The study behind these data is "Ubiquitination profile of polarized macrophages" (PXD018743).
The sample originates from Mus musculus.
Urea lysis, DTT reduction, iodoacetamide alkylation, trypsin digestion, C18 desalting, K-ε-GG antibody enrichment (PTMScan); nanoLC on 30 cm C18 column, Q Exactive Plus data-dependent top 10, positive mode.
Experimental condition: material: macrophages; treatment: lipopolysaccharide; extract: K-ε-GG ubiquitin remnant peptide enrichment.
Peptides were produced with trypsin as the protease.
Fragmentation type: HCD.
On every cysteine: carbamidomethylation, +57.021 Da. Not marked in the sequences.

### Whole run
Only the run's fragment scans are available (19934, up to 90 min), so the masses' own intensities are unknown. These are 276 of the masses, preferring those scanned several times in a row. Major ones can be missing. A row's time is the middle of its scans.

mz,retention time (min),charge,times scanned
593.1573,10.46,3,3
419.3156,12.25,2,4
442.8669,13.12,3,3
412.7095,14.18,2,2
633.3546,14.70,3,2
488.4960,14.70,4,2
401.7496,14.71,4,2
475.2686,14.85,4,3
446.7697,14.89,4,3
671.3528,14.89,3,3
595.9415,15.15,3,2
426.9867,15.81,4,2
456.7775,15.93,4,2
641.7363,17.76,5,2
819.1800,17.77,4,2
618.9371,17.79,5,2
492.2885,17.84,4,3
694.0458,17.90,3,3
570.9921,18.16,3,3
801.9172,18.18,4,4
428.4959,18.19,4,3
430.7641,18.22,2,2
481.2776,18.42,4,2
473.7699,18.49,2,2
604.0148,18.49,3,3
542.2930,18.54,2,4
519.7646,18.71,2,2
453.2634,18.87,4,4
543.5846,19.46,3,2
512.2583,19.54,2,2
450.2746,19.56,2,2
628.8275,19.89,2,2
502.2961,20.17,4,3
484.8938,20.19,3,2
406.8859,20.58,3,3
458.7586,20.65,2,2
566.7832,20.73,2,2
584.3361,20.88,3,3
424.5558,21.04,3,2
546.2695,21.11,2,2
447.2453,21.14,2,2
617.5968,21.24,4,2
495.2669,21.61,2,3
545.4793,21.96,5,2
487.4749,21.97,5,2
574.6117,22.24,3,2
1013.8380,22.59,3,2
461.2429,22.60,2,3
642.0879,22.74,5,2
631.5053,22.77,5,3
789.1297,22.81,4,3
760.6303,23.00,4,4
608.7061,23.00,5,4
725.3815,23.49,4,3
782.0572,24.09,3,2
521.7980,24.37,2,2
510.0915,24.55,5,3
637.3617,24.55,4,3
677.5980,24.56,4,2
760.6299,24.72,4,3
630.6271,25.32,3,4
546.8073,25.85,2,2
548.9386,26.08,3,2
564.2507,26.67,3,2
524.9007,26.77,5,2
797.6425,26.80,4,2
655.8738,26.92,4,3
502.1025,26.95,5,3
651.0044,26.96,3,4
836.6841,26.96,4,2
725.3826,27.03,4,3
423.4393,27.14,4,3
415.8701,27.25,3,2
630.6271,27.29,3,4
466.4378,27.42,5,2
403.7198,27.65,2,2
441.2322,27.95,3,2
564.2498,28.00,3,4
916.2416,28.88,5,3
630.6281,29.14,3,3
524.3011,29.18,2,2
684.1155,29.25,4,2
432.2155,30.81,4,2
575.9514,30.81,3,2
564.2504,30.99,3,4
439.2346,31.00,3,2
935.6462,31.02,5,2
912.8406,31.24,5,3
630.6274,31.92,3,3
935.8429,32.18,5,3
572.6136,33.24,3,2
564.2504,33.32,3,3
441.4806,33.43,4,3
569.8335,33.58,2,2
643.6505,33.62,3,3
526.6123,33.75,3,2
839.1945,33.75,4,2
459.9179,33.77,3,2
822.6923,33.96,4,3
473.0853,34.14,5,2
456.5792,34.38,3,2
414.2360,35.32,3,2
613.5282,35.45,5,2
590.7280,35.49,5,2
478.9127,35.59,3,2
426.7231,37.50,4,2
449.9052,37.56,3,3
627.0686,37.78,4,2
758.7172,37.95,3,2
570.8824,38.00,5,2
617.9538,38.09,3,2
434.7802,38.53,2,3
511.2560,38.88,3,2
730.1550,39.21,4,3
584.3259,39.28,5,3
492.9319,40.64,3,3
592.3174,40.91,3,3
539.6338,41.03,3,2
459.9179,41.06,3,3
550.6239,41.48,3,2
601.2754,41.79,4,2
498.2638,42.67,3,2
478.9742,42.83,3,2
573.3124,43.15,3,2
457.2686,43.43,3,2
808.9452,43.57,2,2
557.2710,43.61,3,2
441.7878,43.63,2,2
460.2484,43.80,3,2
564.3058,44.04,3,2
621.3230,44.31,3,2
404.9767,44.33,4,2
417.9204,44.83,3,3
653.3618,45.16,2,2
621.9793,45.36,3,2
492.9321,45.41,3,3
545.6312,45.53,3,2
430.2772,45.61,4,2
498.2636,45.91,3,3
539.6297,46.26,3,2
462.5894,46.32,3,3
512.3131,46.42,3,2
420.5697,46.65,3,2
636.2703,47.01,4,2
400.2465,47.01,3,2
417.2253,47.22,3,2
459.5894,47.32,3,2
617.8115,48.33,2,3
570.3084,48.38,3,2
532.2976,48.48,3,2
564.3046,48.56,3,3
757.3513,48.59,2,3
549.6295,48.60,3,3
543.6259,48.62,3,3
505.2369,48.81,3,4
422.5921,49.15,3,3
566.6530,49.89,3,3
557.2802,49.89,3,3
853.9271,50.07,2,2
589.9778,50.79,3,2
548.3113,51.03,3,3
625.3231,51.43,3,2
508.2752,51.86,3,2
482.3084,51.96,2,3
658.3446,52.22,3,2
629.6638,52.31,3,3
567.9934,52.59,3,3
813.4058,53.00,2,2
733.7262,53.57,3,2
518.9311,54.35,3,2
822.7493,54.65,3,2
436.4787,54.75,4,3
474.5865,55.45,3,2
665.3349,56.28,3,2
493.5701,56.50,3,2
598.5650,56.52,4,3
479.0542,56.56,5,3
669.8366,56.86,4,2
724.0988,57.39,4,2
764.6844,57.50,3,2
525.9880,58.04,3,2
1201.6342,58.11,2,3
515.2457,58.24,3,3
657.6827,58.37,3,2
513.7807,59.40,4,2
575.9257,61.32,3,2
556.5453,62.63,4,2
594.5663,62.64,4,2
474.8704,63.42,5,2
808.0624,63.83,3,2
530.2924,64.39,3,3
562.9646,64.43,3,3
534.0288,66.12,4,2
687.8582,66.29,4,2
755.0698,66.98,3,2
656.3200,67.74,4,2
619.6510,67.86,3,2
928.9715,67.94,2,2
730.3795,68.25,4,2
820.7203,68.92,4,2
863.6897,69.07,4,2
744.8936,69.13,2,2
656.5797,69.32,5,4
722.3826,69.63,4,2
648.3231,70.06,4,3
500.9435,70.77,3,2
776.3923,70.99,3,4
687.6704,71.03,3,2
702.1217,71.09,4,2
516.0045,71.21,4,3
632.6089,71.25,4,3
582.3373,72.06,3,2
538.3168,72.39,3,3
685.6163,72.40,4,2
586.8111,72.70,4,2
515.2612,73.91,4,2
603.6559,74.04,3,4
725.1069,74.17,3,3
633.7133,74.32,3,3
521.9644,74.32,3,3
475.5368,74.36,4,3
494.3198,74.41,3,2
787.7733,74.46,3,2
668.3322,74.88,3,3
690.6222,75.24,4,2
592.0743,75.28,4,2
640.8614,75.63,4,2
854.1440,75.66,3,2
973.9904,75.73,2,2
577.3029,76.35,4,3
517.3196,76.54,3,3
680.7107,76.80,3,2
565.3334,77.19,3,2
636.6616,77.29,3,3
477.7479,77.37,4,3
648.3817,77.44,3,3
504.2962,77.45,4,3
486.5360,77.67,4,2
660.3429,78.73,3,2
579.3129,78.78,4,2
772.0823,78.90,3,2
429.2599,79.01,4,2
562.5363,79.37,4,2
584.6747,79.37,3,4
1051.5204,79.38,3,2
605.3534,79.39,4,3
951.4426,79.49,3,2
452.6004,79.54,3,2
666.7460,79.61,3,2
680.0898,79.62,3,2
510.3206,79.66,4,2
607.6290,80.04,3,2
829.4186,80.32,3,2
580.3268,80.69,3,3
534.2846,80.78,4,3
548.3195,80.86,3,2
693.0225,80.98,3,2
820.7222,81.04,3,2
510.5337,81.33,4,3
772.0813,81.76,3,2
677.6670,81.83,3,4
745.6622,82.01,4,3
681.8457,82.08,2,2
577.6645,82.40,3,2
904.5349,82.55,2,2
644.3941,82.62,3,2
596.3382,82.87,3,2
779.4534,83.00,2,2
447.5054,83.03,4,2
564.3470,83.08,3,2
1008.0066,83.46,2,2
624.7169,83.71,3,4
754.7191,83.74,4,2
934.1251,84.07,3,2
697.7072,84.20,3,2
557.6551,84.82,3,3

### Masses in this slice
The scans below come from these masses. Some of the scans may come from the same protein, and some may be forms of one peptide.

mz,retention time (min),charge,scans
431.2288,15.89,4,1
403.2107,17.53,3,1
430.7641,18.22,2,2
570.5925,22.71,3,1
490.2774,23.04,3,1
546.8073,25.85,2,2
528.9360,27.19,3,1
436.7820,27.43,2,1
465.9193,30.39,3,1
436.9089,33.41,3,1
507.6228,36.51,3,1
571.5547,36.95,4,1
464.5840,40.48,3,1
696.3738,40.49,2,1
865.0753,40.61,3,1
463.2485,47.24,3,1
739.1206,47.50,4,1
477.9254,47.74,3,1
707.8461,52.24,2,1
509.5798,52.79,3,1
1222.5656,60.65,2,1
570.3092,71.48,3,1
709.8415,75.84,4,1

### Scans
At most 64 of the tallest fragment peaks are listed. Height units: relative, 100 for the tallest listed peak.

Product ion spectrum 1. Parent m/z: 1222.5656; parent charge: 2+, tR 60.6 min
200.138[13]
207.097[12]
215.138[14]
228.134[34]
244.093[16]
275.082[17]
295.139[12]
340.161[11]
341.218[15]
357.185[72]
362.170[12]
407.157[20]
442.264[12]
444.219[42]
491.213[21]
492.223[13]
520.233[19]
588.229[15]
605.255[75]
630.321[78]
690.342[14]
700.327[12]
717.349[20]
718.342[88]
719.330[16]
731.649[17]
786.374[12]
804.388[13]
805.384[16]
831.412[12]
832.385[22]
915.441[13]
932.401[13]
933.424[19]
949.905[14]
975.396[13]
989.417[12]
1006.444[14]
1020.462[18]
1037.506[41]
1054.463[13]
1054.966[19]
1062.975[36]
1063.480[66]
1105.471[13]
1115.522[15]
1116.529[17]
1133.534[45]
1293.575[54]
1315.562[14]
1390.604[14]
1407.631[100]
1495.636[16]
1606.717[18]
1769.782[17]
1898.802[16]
Peak assignments: 207.097: y2; 1037.506: y9; 357.185: b2; 444.219: b3; 630.321: b5; 717.349: b6; 804.388: b7; 933.424: b8; 1020.462: b9; 1133.534: b10; 1293.575: b11; 1407.631: b12; 1006.444: b17 2+; 1062.975: b18 2+; 340.161: b2-NH3; 700.327: b6-NH3; 786.374: b7-H2O; 1115.522: b10-H2O; 1116.529: b10-NH3; 1390.604: b12-NH3; 1054.463: b18-NH3 2+; 200.138: NI-CO internal; 215.138: LT internal; 228.134: NI internal; 244.093: EN internal; 275.082: CN internal; 341.218: NIL internal; 362.170: PTY internal; 407.157: YEN internal; 442.264: NILT internal; 491.213: PTYE internal; 605.255: PTYEN internal; 718.342: PTYENI internal; 1054.966: b18-NH3 2+ isotope; 1063.480: b18 2+ isotope
Peptide call: NK[+114.0429]SSVSSESLCNPTYENILTS
P(correct): 99%
Next best: none
Protein: Membrane-spanning 4-domains subfamily A member 6D (Ms4a6d, Q99N07)

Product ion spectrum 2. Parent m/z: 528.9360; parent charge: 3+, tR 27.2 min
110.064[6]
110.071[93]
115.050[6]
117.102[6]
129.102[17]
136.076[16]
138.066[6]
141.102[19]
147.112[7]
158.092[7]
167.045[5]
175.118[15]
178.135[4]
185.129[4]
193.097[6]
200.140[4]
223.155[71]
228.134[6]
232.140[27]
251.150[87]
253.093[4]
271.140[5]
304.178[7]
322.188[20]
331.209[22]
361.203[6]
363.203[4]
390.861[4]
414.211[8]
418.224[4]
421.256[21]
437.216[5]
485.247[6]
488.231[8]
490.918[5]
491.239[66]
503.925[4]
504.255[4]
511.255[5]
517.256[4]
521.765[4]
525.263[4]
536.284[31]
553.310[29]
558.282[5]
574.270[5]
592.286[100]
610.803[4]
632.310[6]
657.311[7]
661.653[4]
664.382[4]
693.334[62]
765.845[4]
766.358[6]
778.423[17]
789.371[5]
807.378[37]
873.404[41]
Peak assignments: 175.118: y1; 232.140: y2; 331.209: y3; 491.239: y4; 592.286: y5; 693.334: y6; 807.378: y7; 525.263: y8 2+; 632.310: y10 2+; 251.150: b2; 322.188: b3; 421.256: b4; 536.284: b5; 778.423: b6; 158.092: y1-NH3; 789.371: y7-H2O; 304.178: b3-H2O; 223.155: a2; 185.129: LA internal; 110.071: immonium H
Peptide call: HLAVDK[+114.0429]NTTCVGR
P(correct): 99%
Next best: none
Protein: Protein fem-1 homolog C (Fem1c, Q8CEF1)

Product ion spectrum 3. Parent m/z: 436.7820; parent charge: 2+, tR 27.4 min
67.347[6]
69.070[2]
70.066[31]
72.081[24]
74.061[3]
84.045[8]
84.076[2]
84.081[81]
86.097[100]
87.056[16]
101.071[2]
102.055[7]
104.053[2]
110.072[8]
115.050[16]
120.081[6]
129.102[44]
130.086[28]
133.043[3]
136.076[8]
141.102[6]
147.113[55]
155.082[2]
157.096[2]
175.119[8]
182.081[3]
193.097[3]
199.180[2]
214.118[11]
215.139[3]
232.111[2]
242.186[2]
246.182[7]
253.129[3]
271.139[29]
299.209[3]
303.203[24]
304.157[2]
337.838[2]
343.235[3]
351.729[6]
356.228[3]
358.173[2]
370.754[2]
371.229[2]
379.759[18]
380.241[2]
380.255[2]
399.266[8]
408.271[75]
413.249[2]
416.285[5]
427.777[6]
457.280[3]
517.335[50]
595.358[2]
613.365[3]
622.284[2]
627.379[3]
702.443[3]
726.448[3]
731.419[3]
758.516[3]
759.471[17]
Peak assignments: 147.113: y1; 246.182: y2; 303.203: y3; 416.285: y4; 517.335: y5; 759.471: y6; 380.241: y6 2+; 356.228: b2; 457.280: b3; 627.379: b5; 726.448: b6; 129.102: y1-H2O; 130.086: y1-NH3; 399.266: y4-NH3; 371.229: y6-H2O 2+; 427.777: precursor-H2O 2+; 157.096: GV internal; 215.139: TI internal; 72.081: immonium V; 74.061: immonium T; 84.081: immonium K-NH3; 86.097: immonium L/I
Peptide call: LK[+114.0429]TIGVK
P(correct): 90%
Next best: none
Protein: E3 SUMO-protein ligase PIAS4 (Pias4, Q9JM05)

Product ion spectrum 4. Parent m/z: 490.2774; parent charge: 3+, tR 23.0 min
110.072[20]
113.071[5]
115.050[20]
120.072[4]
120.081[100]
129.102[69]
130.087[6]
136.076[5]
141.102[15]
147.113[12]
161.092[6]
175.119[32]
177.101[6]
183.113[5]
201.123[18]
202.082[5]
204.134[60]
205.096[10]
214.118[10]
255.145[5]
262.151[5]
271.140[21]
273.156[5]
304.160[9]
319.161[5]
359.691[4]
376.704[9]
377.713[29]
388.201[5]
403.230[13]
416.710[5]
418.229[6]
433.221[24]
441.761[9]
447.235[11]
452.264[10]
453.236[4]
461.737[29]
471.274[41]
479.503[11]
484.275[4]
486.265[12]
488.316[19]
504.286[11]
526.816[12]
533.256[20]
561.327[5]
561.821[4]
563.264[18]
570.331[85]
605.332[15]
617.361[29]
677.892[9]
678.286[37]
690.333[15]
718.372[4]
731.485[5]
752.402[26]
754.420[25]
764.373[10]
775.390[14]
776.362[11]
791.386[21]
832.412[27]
Peak assignments: 175.119: y1; 488.316: y4; 617.361: y5; 754.420: y6; 377.713: y6 2+; 441.761: y7 2+; 526.816: y9 2+; 570.331: y10 2+; 561.327: y10-H2O 2+; 561.821: y10-NH3 2+; 418.229: b7-NH3 2+; 484.275: precursor-H2O 3+; 110.072: immonium H
Peptide call: SK[+114.0429]SGLKHELVTR
P(correct): 90%
Next best: none
Protein: E3 SUMO-protein ligase PIAS4 (Pias4, Q9JM05)

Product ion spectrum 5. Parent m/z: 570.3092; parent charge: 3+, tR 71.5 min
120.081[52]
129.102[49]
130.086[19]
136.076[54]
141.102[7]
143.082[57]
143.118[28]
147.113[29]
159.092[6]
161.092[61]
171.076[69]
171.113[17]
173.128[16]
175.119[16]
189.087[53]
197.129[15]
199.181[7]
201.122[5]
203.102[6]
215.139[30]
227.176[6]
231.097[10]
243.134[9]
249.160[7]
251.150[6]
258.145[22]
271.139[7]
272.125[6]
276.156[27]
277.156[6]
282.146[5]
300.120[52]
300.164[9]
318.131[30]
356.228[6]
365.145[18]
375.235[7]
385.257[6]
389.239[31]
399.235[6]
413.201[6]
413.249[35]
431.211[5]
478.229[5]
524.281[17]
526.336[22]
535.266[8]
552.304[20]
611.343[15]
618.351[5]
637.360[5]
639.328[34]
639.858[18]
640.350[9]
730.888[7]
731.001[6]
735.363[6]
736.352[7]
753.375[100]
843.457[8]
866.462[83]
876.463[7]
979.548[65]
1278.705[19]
Peak assignments: 147.113: y1; 276.156: y2; 389.239: y3; 552.304: y4; 639.328: y5; 753.375: y6; 866.462: y7; 979.548: y8; 611.343: y9 2+; 1278.705: y10; 639.858: y10 2+; 189.087: b2; 318.131: b3; 431.211: b4; 843.457: b7; 129.102: y1-H2O; 130.086: y1-NH3; 258.145: y2-H2O; 735.363: y6-H2O; 736.352: y6-NH3; 171.076: b2-H2O; 300.120: b3-H2O; 413.201: b4-H2O; 161.092: a2; 143.118: IG-CO internal; 171.113: IG internal; 199.181: LL-CO internal; 203.102: TE-CO internal; 215.139: EI-CO internal; 227.176: LL internal; 231.097: TE internal; 243.134: EI internal; 249.160: YL-CO internal; 277.156: YL internal; 300.164: GK[+114.0429] internal; 356.228: K[+114.0429]L internal; 365.145: NSY internal; 413.249: IGK[+114.0429] internal; 478.229: LNSY internal; 526.336: IGK[+114.0429]L internal; 136.076: immonium Y
Peptide call: STEIGK[+114.0429]LLNSYLEK
P(correct): 99%
Next best: none
Protein: Thymidylate kinase (Dtymk, P97930)

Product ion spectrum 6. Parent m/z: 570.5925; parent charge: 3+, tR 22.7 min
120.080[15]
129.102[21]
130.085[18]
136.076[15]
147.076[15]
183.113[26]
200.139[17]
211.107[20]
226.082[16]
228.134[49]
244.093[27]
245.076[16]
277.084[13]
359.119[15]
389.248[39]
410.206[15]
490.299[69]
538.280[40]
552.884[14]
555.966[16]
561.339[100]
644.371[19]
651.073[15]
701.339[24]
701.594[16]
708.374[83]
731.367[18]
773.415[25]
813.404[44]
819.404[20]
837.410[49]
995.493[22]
Peak assignments: 389.248: y2; 490.299: y3; 561.339: y4; 708.374: y5; 837.410: y6; 995.493: y8; 228.134: b2; 129.102: y1-H2O; 130.085: y1-NH3; 644.371: y5-CH4SO; 773.415: y6-CH4SO; 819.404: y6-H2O; 410.206: y6-H2O 2+; 211.107: b2-NH3; 200.139: a2; 226.082: NE-H2O internal; 244.093: NE internal; 245.076: ED internal; 277.084: EM[+15.9949] internal; 359.119: NED internal
Peptide call: LNEDENSAEM[+15.9949]ATK[+114.0429]K
P(correct): 99%
Next best: none
Protein: Sialoadhesin (Siglec1, Q62230)

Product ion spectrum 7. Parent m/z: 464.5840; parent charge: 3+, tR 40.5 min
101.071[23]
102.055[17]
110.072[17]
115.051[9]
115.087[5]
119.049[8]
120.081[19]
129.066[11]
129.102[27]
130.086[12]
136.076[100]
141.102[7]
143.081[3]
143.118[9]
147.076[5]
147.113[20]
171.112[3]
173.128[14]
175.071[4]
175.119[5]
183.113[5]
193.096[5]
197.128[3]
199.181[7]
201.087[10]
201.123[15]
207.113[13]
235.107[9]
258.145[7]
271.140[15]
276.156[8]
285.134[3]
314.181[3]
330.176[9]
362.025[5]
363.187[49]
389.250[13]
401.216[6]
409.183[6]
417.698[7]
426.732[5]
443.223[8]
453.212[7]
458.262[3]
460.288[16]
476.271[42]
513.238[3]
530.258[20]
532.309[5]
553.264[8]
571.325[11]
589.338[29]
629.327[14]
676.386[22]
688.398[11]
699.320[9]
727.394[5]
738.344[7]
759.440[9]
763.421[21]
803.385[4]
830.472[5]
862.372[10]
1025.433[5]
Peak assignments: 147.113: y1; 276.156: y2; 363.187: y3; 476.271: y4; 676.386: y6; 763.421: y7; 330.176: b2; 401.216: b3; 530.258: b4; 629.327: b5; 803.385: b7; 129.102: y1-H2O; 130.086: y1-NH3; 258.145: y2-H2O; 458.262: y4-H2O; 513.238: b4-NH3; 699.320: b6-NH3; 443.223: K[+114.0429]AE internal; 102.055: immonium E
Peptide call: SK[+114.0429]AEVSSLISEK
P(correct): 99%
Next best: none
Protein: Protein fem-1 homolog C (Fem1c, Q8CEF1)

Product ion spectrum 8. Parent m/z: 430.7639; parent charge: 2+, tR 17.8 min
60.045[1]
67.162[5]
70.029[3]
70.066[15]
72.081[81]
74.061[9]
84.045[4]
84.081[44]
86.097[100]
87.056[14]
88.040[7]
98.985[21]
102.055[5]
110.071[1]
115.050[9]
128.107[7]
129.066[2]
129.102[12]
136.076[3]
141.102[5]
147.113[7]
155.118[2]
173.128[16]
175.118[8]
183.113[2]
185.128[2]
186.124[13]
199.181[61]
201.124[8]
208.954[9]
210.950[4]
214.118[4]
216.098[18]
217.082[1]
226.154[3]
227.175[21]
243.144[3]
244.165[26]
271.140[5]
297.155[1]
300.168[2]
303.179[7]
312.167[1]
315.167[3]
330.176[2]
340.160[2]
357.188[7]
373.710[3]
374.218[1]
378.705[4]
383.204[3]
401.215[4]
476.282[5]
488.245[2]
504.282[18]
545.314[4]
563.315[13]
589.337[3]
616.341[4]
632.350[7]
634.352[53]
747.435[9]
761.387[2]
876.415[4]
Peak assignments: 147.113: y1; 476.282: y3; 563.315: y4; 634.352: y5; 747.435: y6; 374.218: y6 2+; 227.175: b2; 129.102: y1-H2O; 616.341: y5-H2O; 199.181: a2; 383.204: ASK[+114.0429]-H2O internal; 401.215: ASK[+114.0429] internal; 488.245: ASK[+114.0429]S internal; 60.045: immonium S; 84.081: immonium K-NH3; 86.097: immonium L/I
Peptide call: LLASK[+114.0429]SK
P(correct): 98%
Next best: none
Protein: Protein fem-1 homolog C (Fem1c, Q8CEF1) (or a close relative)

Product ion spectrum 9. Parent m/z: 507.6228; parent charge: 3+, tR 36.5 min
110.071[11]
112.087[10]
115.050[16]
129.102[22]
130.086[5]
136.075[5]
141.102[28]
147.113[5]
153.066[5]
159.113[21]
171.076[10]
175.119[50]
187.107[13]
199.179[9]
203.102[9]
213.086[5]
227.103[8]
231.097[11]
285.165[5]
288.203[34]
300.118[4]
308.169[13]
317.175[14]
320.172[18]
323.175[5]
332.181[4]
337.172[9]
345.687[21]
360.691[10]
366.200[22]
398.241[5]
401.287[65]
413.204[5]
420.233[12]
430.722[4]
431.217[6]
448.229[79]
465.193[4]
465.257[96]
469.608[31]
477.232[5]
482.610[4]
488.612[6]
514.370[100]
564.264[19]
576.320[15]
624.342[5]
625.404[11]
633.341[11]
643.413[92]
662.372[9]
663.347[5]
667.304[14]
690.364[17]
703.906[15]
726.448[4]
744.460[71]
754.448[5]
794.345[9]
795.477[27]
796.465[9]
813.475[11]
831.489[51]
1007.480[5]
Peak assignments: 175.119: y1; 288.203: y2; 401.287: y3; 514.370: y4; 643.413: y5; 744.460: y6; 831.489: y7; 320.172: b2; 448.229: b3; 690.364: b4; 345.687: b4 2+; 1007.480: b7; 625.404: y5-H2O; 726.448: y6-H2O; 813.475: y7-H2O; 337.172: b4-NH3 2+; 430.722: b6-H2O 2+; 431.217: b6-NH3 2+; 420.233: a3; 662.372: a4; 203.102: TE-CO internal; 213.086: TE-H2O internal; 231.097: TE internal; 112.087: immonium R-NH3; 136.075: immonium Y
Peptide call: RYQK[+114.0429]STELLIR
P(correct): 99%
Next best: none
Protein: Histone H3.1 (H3c1, P68433) (or a close relative)

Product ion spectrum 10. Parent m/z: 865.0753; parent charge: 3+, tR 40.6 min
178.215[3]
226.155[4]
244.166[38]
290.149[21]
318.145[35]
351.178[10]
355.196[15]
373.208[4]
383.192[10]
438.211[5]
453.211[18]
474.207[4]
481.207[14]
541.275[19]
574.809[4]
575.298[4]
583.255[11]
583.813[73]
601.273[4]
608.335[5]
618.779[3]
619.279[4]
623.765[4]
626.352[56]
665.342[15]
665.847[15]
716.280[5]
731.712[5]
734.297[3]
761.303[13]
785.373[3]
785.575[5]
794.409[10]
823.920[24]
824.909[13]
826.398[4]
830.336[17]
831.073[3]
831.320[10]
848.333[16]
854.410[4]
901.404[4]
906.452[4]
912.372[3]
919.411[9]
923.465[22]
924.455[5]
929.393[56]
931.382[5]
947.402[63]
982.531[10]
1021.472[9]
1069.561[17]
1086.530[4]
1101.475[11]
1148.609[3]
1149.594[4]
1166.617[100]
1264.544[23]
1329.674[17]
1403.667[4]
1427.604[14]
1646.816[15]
Peak assignments: 244.166: y2; 373.208: y3; 626.352: y6; 982.531: y8; 1069.561: y9; 1166.617: y10; 583.813: y10 2+; 1329.674: y11; 665.342: y11 2+; 1646.816: y14; 823.920: y14 2+; 351.178: b3; 438.211: b4; 601.273: b5; 761.303: b6; 848.333: b7; 947.402: b8; 474.207: b8 2+; 1101.475: b10; 1264.544: b11; 1427.604: b12; 226.155: y2-H2O; 355.196: y3-H2O; 608.335: y6-H2O; 1148.609: y10-H2O; 1149.594: y10-NH3; 574.809: y10-H2O 2+; 575.298: y10-NH3 2+; 929.393: b8-H2O; 623.765: b11-H2O 2+; 919.411: a8; 318.145: PGY internal; 383.192: PGVE internal; 481.207: PGYY internal; 541.275: PSNK[+114.0429] internal; 665.847: y11 2+ isotope
Peptide call: VNHSYCSVPGYYPSNK[+114.0429]PGVEPK
P(correct): 99%
Next best: none
Protein: E3 SUMO-protein ligase PIAS4 (Pias4, Q9JM05)

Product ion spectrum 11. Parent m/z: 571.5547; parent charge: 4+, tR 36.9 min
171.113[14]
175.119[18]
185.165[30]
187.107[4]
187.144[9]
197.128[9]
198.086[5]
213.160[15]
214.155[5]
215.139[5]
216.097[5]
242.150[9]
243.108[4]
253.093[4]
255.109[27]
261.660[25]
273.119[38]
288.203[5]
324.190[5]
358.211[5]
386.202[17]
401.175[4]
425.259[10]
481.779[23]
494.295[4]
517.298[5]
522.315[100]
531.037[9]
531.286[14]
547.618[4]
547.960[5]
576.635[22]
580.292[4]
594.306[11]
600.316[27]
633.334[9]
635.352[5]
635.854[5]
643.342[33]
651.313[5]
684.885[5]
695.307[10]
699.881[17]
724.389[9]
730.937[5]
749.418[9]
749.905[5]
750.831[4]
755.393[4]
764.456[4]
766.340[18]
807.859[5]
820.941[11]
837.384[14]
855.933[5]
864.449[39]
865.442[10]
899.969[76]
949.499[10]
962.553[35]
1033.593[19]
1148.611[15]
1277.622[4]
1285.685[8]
Peak assignments: 175.119: y1; 288.203: y2; 425.259: y3; 522.315: y4; 261.660: y4 2+; 764.456: y5; 962.553: y7; 481.779: y7 2+; 1033.593: y8; 517.298: y8 2+; 1148.611: y9; 1285.685: y10; 699.881: y11 2+; 820.941: y13 2+; 547.618: y13 3+; 864.449: y14 2+; 576.635: y14 3+; 899.969: y15 2+; 600.316: y15 3+; 949.499: y16 2+; 633.334: y16 3+; 273.119: b3; 386.202: b4; 643.342: b7; 755.393: y12-NH3 2+; 855.933: y14-NH3 2+; 255.109: b3-H2O; 171.113: VA internal; 185.165: LV-CO internal; 198.086: SQ-H2O internal; 213.160: LV internal; 214.155: QL-CO internal; 216.097: SQ internal; 242.150: QL internal; 243.108: NQ internal; 253.093: HD internal; 401.175: ASNQ internal
Peptide call: GSQLVASNQLHDAPTK[+114.0429]PHIR
P(correct): 99%
Next best: none
Protein: Sialoadhesin (Siglec1, Q62230)

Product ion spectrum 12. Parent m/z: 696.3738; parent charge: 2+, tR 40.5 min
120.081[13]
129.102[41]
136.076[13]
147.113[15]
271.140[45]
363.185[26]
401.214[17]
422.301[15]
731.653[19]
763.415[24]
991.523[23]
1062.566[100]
Same neutral mass as scan 7, in a different charge state and at about the same time. Shared peaks include that scan's b3, y1, y3 and y7.
Peak assignments: 147.113: y1; 363.185: y3; 763.415: y7; 991.523: y9; 1062.566: y10; 401.214: b3; 129.102: y1-H2O
Peptide call: SK[+114.0429]AEVSSLISEK
P(correct): 90%
Next best: none
Protein: Protein fem-1 homolog C (Fem1c, Q8CEF1)

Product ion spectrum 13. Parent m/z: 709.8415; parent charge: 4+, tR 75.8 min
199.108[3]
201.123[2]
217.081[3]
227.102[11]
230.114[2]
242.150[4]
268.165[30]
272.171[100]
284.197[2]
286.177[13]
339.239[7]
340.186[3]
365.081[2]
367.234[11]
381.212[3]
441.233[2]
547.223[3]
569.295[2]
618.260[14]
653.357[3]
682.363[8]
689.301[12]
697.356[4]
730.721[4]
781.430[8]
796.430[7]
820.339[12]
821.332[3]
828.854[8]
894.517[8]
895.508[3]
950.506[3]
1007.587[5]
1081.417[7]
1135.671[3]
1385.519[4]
Peak assignments: 272.171: y2; 547.223: y4; 618.260: y5; 689.301: y6; 820.339: y7; 1081.417: y9; 828.854: y13 2+; 286.177: b3; 268.165: b3-H2O; 367.234: b4-H2O; 199.108: PE-CO internal; 201.123: TV internal; 227.102: PE internal; 230.114: TQ internal; 340.186: PEL internal; 441.233: PELT internal; 569.295: PELTQ internal
Peptide call: ALTVPELTQQVFDAK[+114.0429]NM[+15.9949]MAACDPR
P(correct): 90%
Next best: none
Protein: Tubulin beta-5 chain (Tubb5, P99024)

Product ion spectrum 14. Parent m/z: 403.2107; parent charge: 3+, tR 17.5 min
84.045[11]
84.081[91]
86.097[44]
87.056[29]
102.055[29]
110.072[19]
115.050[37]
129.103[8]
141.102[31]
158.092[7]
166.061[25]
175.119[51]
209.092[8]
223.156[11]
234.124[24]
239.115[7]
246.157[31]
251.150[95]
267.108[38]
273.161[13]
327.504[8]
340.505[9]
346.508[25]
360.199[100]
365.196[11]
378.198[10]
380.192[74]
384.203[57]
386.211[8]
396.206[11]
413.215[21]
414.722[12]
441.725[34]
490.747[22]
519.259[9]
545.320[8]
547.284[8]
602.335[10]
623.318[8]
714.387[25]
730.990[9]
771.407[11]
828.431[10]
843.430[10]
Peak assignments: 175.119: y1; 246.157: y2; 360.199: y3; 602.335: y4; 828.431: y6; 414.722: y6 2+; 251.150: b2; 380.192: b3; 158.092: y1-NH3; 223.156: a2; 239.115: HE-CO internal; 267.108: HE internal; 84.045: immonium E-H2O; 86.097: immonium L/I; 87.056: immonium N; 102.055: immonium E; 110.072: immonium H
Peptide call: LHEPEK[+114.0429]NAR
P(correct): 99%
Next best: none
Protein: Tyrosine-protein phosphatase non-receptor type substrate 1 (Sirpa, P97797)

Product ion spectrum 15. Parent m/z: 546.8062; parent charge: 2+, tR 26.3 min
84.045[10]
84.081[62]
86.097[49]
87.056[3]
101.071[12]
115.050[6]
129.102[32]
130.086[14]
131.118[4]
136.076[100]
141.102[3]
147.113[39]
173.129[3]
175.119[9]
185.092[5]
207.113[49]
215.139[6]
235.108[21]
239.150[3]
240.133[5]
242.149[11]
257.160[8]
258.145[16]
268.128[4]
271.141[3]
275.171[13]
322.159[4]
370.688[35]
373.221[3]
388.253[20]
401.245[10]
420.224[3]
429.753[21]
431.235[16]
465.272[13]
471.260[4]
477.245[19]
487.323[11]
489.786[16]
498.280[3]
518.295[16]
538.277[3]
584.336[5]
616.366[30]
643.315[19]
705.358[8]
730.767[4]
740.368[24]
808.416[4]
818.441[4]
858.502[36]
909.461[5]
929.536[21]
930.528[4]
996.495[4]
Peak assignments: 147.113: y1; 275.171: y2; 388.253: y3; 487.323: y4; 616.366: y5; 858.502: y6; 429.753: y6 2+; 929.536: y7; 465.272: y7 2+; 235.108: b2; 477.245: b3; 705.358: b5; 818.441: b6; 129.102: y1-H2O; 130.086: y1-NH3; 257.160: y2-H2O; 258.145: y2-NH3; 207.113: a2; 242.149: LQ internal; 584.336: K[+114.0429]EVL internal; 84.045: immonium E-H2O; 84.081: immonium K-NH3; 86.097: immonium L/I; 101.071: immonium Q; 136.076: immonium Y
Peptide call: YAK[+114.0429]EVLQK
P(correct): 99%
Next best: none
Protein: DNA-directed RNA polymerase II subunit RPB2 (Polr2b, Q8CFI7)

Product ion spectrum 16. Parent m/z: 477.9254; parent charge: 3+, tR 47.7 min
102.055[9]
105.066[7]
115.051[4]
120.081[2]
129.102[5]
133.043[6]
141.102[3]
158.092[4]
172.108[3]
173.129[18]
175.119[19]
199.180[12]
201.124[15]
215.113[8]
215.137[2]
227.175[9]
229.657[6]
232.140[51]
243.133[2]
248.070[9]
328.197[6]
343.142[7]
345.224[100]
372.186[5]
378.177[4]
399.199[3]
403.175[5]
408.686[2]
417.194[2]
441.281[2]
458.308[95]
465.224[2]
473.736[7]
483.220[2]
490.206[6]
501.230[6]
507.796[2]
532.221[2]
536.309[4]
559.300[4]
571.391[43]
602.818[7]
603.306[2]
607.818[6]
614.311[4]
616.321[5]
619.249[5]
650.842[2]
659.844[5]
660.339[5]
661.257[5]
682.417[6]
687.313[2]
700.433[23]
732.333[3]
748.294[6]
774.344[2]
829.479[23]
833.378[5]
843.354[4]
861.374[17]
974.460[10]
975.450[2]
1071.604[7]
Peak assignments: 175.119: y1; 232.140: y2; 345.224: y3; 458.308: y4; 229.657: y4 2+; 571.391: y5; 700.433: y6; 829.479: y7; 1071.604: y8; 536.309: y8 2+; 616.321: y9 2+; 659.844: y10 2+; 201.124: b2; 732.333: b5; 861.374: b6; 974.460: b7; 158.092: y1-NH3; 215.113: y2-NH3; 328.197: y3-NH3; 441.281: y4-NH3; 682.417: y6-H2O; 607.818: y9-NH3 2+; 650.842: y10-H2O 2+; 343.142: b3-H2O; 173.129: a2; 833.378: a6; 199.180: LL-CO internal; 215.137: EL-CO internal; 227.175: LL internal; 243.133: EL internal; 248.070: SC internal; 372.186: K[+114.0429]E internal; 403.175: CK[+114.0429] internal; 483.220: K[+114.0429]EE-H2O internal; 490.206: SCK[+114.0429] internal; 501.230: K[+114.0429]EE internal; 532.221: CK[+114.0429]E internal; 614.311: K[+114.0429]EEL internal; 619.249: SCK[+114.0429]E internal; 661.257: CK[+114.0429]EE internal; 102.055: immonium E; 133.043: immonium C(cam); 660.339: y10 2+ isotope
Peptide call: ISCK[+114.0429]EELLLGR
P(correct): 99%
Next best: none
Protein: Protein BTG1 (Btg1, P62325)

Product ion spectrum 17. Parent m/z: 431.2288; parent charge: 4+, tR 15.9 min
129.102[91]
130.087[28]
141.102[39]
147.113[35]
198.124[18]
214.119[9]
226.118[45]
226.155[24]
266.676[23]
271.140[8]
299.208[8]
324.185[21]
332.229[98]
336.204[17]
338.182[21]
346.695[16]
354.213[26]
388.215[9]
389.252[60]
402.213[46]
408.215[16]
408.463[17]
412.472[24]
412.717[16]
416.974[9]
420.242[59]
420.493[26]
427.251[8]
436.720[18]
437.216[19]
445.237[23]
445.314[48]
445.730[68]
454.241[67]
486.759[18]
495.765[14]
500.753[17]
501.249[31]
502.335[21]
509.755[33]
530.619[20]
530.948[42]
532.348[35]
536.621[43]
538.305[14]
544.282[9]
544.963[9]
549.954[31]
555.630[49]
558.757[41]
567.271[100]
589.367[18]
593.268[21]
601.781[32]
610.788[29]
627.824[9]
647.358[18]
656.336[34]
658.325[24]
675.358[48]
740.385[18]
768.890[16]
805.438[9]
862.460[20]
Peak assignments: 147.113: y1; 389.252: y2; 502.335: y3; 589.367: y4; 226.155: b2; 354.213: b3; 538.305: b5; 675.358: b6; 338.182: b6 2+; 402.213: b7 2+; 445.730: b8 2+; 509.755: b9 2+; 567.271: b10 2+; 610.788: b11 2+; 129.102: y1-H2O; 130.087: y1-NH3; 408.215: y6-NH3 2+; 336.204: b3-H2O; 658.325: b6-NH3; 436.720: b8-H2O 2+; 437.216: b8-NH3 2+; 500.753: b9-H2O 2+; 501.249: b9-NH3 2+; 558.757: b10-NH3 2+; 601.781: b11-H2O 2+; 647.358: a6; 198.124: PQ-CO internal; 226.118: PQ internal
Peptide call: KPQPSHQSQDSLK[+114.0429]K
P(correct): 98%
Next best: none
Protein: Membrane-spanning 4-domains subfamily A member 6D (Ms4a6d, Q99N07)

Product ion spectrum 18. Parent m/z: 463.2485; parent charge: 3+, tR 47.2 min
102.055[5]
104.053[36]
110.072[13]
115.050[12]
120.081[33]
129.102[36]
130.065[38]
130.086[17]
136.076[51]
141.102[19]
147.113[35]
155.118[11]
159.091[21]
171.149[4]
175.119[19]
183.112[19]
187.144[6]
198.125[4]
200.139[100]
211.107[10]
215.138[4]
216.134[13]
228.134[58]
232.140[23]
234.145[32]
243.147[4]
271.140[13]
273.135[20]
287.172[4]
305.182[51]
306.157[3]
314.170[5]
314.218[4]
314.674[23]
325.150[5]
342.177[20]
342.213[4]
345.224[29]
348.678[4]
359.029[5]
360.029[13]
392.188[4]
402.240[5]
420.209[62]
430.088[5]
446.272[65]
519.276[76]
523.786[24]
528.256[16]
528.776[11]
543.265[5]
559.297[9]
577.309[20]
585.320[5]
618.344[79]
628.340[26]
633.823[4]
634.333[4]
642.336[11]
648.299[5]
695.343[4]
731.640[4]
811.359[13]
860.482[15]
Peak assignments: 147.113: y1; 234.145: y2; 305.182: y3; 420.209: y4; 519.276: y5; 618.344: y6; 860.482: y7; 523.786: y8 2+; 228.134: b2; 342.177: b3; 528.256: b4; 129.102: y1-H2O; 130.086: y1-NH3; 216.134: y2-H2O; 287.172: y3-H2O; 628.340: y10-H2O 2+; 211.107: b2-NH3; 325.150: b3-NH3; 200.139: a2; 314.170: VVD internal; 314.218: K[+114.0429]V-CO internal; 342.213: K[+114.0429]V internal; 543.265: NWK[+114.0429] internal; 642.336: NWK[+114.0429]V internal; 159.091: immonium W
Peptide call: NLNWK[+114.0429]VVDASK
P(correct): 99%
Next best: none
Protein: Thymidylate kinase (Dtymk, P97930)

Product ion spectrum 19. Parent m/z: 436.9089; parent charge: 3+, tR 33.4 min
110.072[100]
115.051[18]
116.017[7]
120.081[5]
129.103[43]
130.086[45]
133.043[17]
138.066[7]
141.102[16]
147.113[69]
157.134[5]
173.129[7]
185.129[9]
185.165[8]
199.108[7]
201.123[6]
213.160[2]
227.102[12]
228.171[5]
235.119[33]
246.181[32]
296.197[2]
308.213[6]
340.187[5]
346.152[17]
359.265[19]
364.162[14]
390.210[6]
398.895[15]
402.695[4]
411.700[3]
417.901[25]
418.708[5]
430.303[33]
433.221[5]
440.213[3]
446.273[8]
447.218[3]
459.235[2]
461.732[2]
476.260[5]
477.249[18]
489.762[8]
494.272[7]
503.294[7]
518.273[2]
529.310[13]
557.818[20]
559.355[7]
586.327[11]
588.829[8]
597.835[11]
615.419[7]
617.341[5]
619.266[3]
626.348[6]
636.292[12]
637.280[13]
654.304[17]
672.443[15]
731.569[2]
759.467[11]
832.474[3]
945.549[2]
Peak assignments: 147.113: y1; 246.181: y2; 359.265: y3; 430.303: y4; 672.443: y5; 832.474: y6; 945.549: y7; 586.327: y9 2+; 235.119: b2; 364.162: b3; 477.249: b4; 637.280: b5; 440.213: b6 2+; 129.103: y1-H2O; 130.086: y1-NH3; 228.171: y2-H2O; 346.152: b3-H2O; 459.235: b4-H2O; 619.266: b5-H2O; 157.134: AL-CO internal; 185.129: AL internal; 185.165: LV-CO internal; 199.108: PE-CO internal; 213.160: LV internal; 227.102: PE internal; 340.187: PEL internal; 110.072: immonium H; 133.043: immonium C(cam)
Peptide call: HPELCK[+114.0429]ALVK
P(correct): 99%
Next best: none
Protein: E3 SUMO-protein ligase PIAS4 (Pias4, Q9JM05)

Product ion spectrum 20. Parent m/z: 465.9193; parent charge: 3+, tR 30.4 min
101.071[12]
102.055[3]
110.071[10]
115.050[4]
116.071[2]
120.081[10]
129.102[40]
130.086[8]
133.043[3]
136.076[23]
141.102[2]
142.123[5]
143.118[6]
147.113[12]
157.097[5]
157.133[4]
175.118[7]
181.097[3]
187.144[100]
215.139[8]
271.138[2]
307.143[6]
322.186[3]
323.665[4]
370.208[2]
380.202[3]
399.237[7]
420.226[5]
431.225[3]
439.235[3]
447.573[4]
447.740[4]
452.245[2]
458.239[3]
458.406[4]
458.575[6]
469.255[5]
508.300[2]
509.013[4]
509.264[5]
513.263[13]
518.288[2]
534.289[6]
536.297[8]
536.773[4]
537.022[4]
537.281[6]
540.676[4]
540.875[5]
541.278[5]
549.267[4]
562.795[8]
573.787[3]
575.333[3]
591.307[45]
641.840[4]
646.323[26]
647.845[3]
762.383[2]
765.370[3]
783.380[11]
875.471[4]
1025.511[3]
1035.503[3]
Peak assignments: 147.113: y1; 307.143: y2; 420.226: y3; 549.267: y4; 646.323: y5; 323.665: y5 2+; 783.380: y6; 1025.511: y7; 513.263: y7 2+; 562.795: y8 2+; 591.307: y9 2+; 647.845: y10 2+; 215.139: b2; 129.102: y1-H2O; 130.086: y1-NH3; 765.370: y6-H2O; 536.297: b9-H2O 2+; 187.144: a2; 157.097: GV internal; 380.202: K[+114.0429]H internal; 399.237: GVK[+114.0429] internal; 102.055: immonium E; 110.071: immonium H; 133.043: immonium C(cam)
Peptide call: TIGVK[+114.0429]HPELCK
P(correct): 99%
Next best: none
Protein: E3 SUMO-protein ligase PIAS4 (Pias4, Q9JM05)

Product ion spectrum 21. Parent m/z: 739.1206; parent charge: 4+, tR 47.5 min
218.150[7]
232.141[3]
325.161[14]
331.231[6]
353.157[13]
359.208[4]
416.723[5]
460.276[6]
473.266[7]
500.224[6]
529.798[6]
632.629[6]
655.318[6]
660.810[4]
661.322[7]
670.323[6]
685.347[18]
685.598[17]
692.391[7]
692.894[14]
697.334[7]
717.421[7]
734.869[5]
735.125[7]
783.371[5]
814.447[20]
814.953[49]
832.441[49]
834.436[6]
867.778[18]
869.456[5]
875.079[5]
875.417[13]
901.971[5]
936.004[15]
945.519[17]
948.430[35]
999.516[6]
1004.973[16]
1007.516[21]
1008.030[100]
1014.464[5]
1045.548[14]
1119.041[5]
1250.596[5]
Peak assignments: 218.150: y2; 331.231: y3; 460.276: y4; 717.421: y6; 359.208: y6 2+; 832.441: y7; 416.723: y7 2+; 945.519: y8; 473.266: y8 2+; 529.798: y9 2+; 901.971: y15 2+; 867.778: y22 3+; 685.347: y23 4+; 353.157: b4; 500.224: b5; 1014.464: b10; 697.334: b12 2+; 948.430: b17 2+; 632.629: b17 3+; 1004.973: b18 2+; 670.323: b18 3+; 1119.041: b20 2+; 875.079: b23 3+; 325.161: a4; 734.869: precursor-NH3 4+; 685.598: y23 4+ isotope; 735.125: precursor-NH3 4+ isotope; 875.417: b23 3+ isotope
Peptide call: SGAHFDATNLHK[+114.0429]QTASDLLDEKEIAK
P(correct): 90%
Next best: none
Protein: Protein fem-1 homolog C (Fem1c, Q8CEF1)

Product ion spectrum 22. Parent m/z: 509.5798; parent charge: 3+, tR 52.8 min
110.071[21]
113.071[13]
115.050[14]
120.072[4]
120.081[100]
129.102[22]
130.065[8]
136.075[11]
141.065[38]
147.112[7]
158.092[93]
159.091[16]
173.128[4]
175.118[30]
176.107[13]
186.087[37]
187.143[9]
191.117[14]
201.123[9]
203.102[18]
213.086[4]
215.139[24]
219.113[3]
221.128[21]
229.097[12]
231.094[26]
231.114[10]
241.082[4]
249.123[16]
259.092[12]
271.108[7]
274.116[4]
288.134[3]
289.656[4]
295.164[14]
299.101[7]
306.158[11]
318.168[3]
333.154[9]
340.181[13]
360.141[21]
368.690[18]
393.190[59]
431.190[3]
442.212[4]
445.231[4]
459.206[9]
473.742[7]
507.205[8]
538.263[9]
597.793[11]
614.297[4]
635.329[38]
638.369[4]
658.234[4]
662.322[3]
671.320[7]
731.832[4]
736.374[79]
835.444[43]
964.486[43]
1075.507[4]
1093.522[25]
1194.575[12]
Peak assignments: 175.118: y1; 306.158: y2; 393.190: y3; 635.329: y4; 318.168: y4 2+; 736.374: y5; 368.690: y5 2+; 835.444: y6; 964.486: y7; 1093.522: y8; 1194.575: y9; 597.793: y9 2+; 671.320: y10 2+; 186.087: b2; 333.154: b3; 473.742: y7-H2O 2+; 1075.507: y8-H2O; 538.263: y8-H2O 2+; 662.322: y10-H2O 2+; 158.092: a2; 173.128: VT-CO internal; 191.117: AF-CO internal; 201.123: VT internal; 219.113: AF internal; 221.128: FT-CO internal; 231.114: FT-H2O internal; 241.082: EE-H2O internal; 249.123: FT internal; 259.092: EE internal; 360.141: TEE internal; 459.206: TEEV internal; 507.205: FTEE internal; 120.081: immonium F
Peptide call: NAFTEEVTK[+114.0429]SMR
P(correct): 99%
Next best: none
Protein: Dehydrogenase/reductase SDR family member 7 (Dhrs7, Q9CXR1)

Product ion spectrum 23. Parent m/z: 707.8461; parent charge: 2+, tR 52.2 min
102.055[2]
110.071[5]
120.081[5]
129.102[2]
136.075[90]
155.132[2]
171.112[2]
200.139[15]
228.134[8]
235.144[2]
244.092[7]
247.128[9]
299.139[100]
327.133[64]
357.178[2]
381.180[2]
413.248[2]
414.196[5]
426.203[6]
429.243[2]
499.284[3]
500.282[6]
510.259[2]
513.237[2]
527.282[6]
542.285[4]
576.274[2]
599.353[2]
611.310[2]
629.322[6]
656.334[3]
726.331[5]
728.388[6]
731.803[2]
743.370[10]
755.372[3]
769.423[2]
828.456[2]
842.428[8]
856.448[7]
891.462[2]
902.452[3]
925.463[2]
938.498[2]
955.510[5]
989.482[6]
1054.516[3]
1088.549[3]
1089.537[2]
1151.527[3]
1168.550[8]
Peak assignments: 247.128: y2; 902.452: y7; 989.482: y8; 1088.549: y9; 327.133: b2; 426.203: b3; 513.237: b4; 755.372: b5; 925.463: b7; 1054.516: b8; 1168.550: b9; 1151.527: b9-NH3; 576.274: b9-NH3 2+; 299.139: a2; 171.112: GL internal; 200.139: NI-CO internal; 228.134: NI internal; 244.092: EN internal; 357.178: LEN internal; 413.248: K[+114.0429]GL internal; 414.196: GLEN internal; 429.243: VSK[+114.0429] internal; 500.282: SK[+114.0429]GL internal; 102.055: immonium E; 136.075: immonium Y
Peptide call: YYVSK[+114.0429]GLENID
P(correct): 99%
Next best: none
Protein: NADH dehydrogenase [ubiquinone] 1 alpha subcomplex subunit 1 (Ndufa1, O35683)

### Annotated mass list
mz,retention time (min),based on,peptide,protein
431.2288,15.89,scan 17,KPQPSHQSQDSLK[+114.0429]K,Ms4a6d
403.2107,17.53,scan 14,LHEPEK[+114.0429]NAR,Sirpa
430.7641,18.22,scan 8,LLASK[+114.0429]SK,Fem1c (or a close relative)
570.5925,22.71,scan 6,LNEDENSAEM[+15.9949]ATK[+114.0429]K,Siglec1
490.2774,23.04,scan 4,SK[+114.0429]SGLKHELVTR,Pias4
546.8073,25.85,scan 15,YAK[+114.0429]EVLQK,Polr2b
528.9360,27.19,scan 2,HLAVDK[+114.0429]NTTCVGR,Fem1c
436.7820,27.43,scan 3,LK[+114.0429]TIGVK,Pias4
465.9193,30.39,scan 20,TIGVK[+114.0429]HPELCK,Pias4
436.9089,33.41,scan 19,HPELCK[+114.0429]ALVK,Pias4
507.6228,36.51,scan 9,RYQK[+114.0429]STELLIR,H3c1 (or a close relative)
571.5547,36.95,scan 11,GSQLVASNQLHDAPTK[+114.0429]PHIR,Siglec1
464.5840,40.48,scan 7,SK[+114.0429]AEVSSLISEK,Fem1c
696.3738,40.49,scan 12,SK[+114.0429]AEVSSLISEK,Fem1c
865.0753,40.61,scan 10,VNHSYCSVPGYYPSNK[+114.0429]PGVEPK,Pias4
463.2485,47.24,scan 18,NLNWK[+114.0429]VVDASK,Dtymk
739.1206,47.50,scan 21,SGAHFDATNLHK[+114.0429]QTASDLLDEKEIAK,Fem1c
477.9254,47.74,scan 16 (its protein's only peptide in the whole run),ISCK[+114.0429]EELLLGR,Btg1 (rests on one peptide)
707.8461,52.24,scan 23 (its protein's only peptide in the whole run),YYVSK[+114.0429]GLENID,Ndufa1 (rests on one peptide)
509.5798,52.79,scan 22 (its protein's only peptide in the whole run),NAFTEEVTK[+114.0429]SMR,Dhrs7 (rests on one peptide)
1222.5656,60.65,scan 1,NK[+114.0429]SSVSSESLCNPTYENILTS,Ms4a6d
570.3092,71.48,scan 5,STEIGK[+114.0429]LLNSYLEK,Dtymk
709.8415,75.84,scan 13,ALTVPELTQQVFDAK[+114.0429]NM[+15.9949]MAACDPR,Tubb5

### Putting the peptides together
- Scans 1 and 17: 2 peptides of Membrane-spanning 4-domains subfamily A member 6D (Ms4a6d, Q99N07). These scans cover residues 26-39 and 227-247 of its 247 residues.
- Scans 2, 7, 8, 12 and 21: 4 peptides of Protein fem-1 homolog C (Fem1c, Q8CEF1). These scans cover residues 22-38, 487-499 and 550-575 of its 617 residues. 1 of the peptides could also come from a close relative.
- Scans 3, 4, 10, 19 and 20: 5 peptides of E3 SUMO-protein ligase PIAS4 (Pias4, Q9JM05). These scans cover residues 30-41, 209-230 and 281-297 of its 507 residues.
- Scans 5 and 18: 2 peptides of Thymidylate kinase (Dtymk, P97930). These scans cover residues 46-59 and 172-182 of its 212 residues.
- Scans 6 and 11: 2 peptides of Sialoadhesin (Siglec1, Q62230). These scans cover residues 1567-1586 and 1671-1684 of its 1695 residues.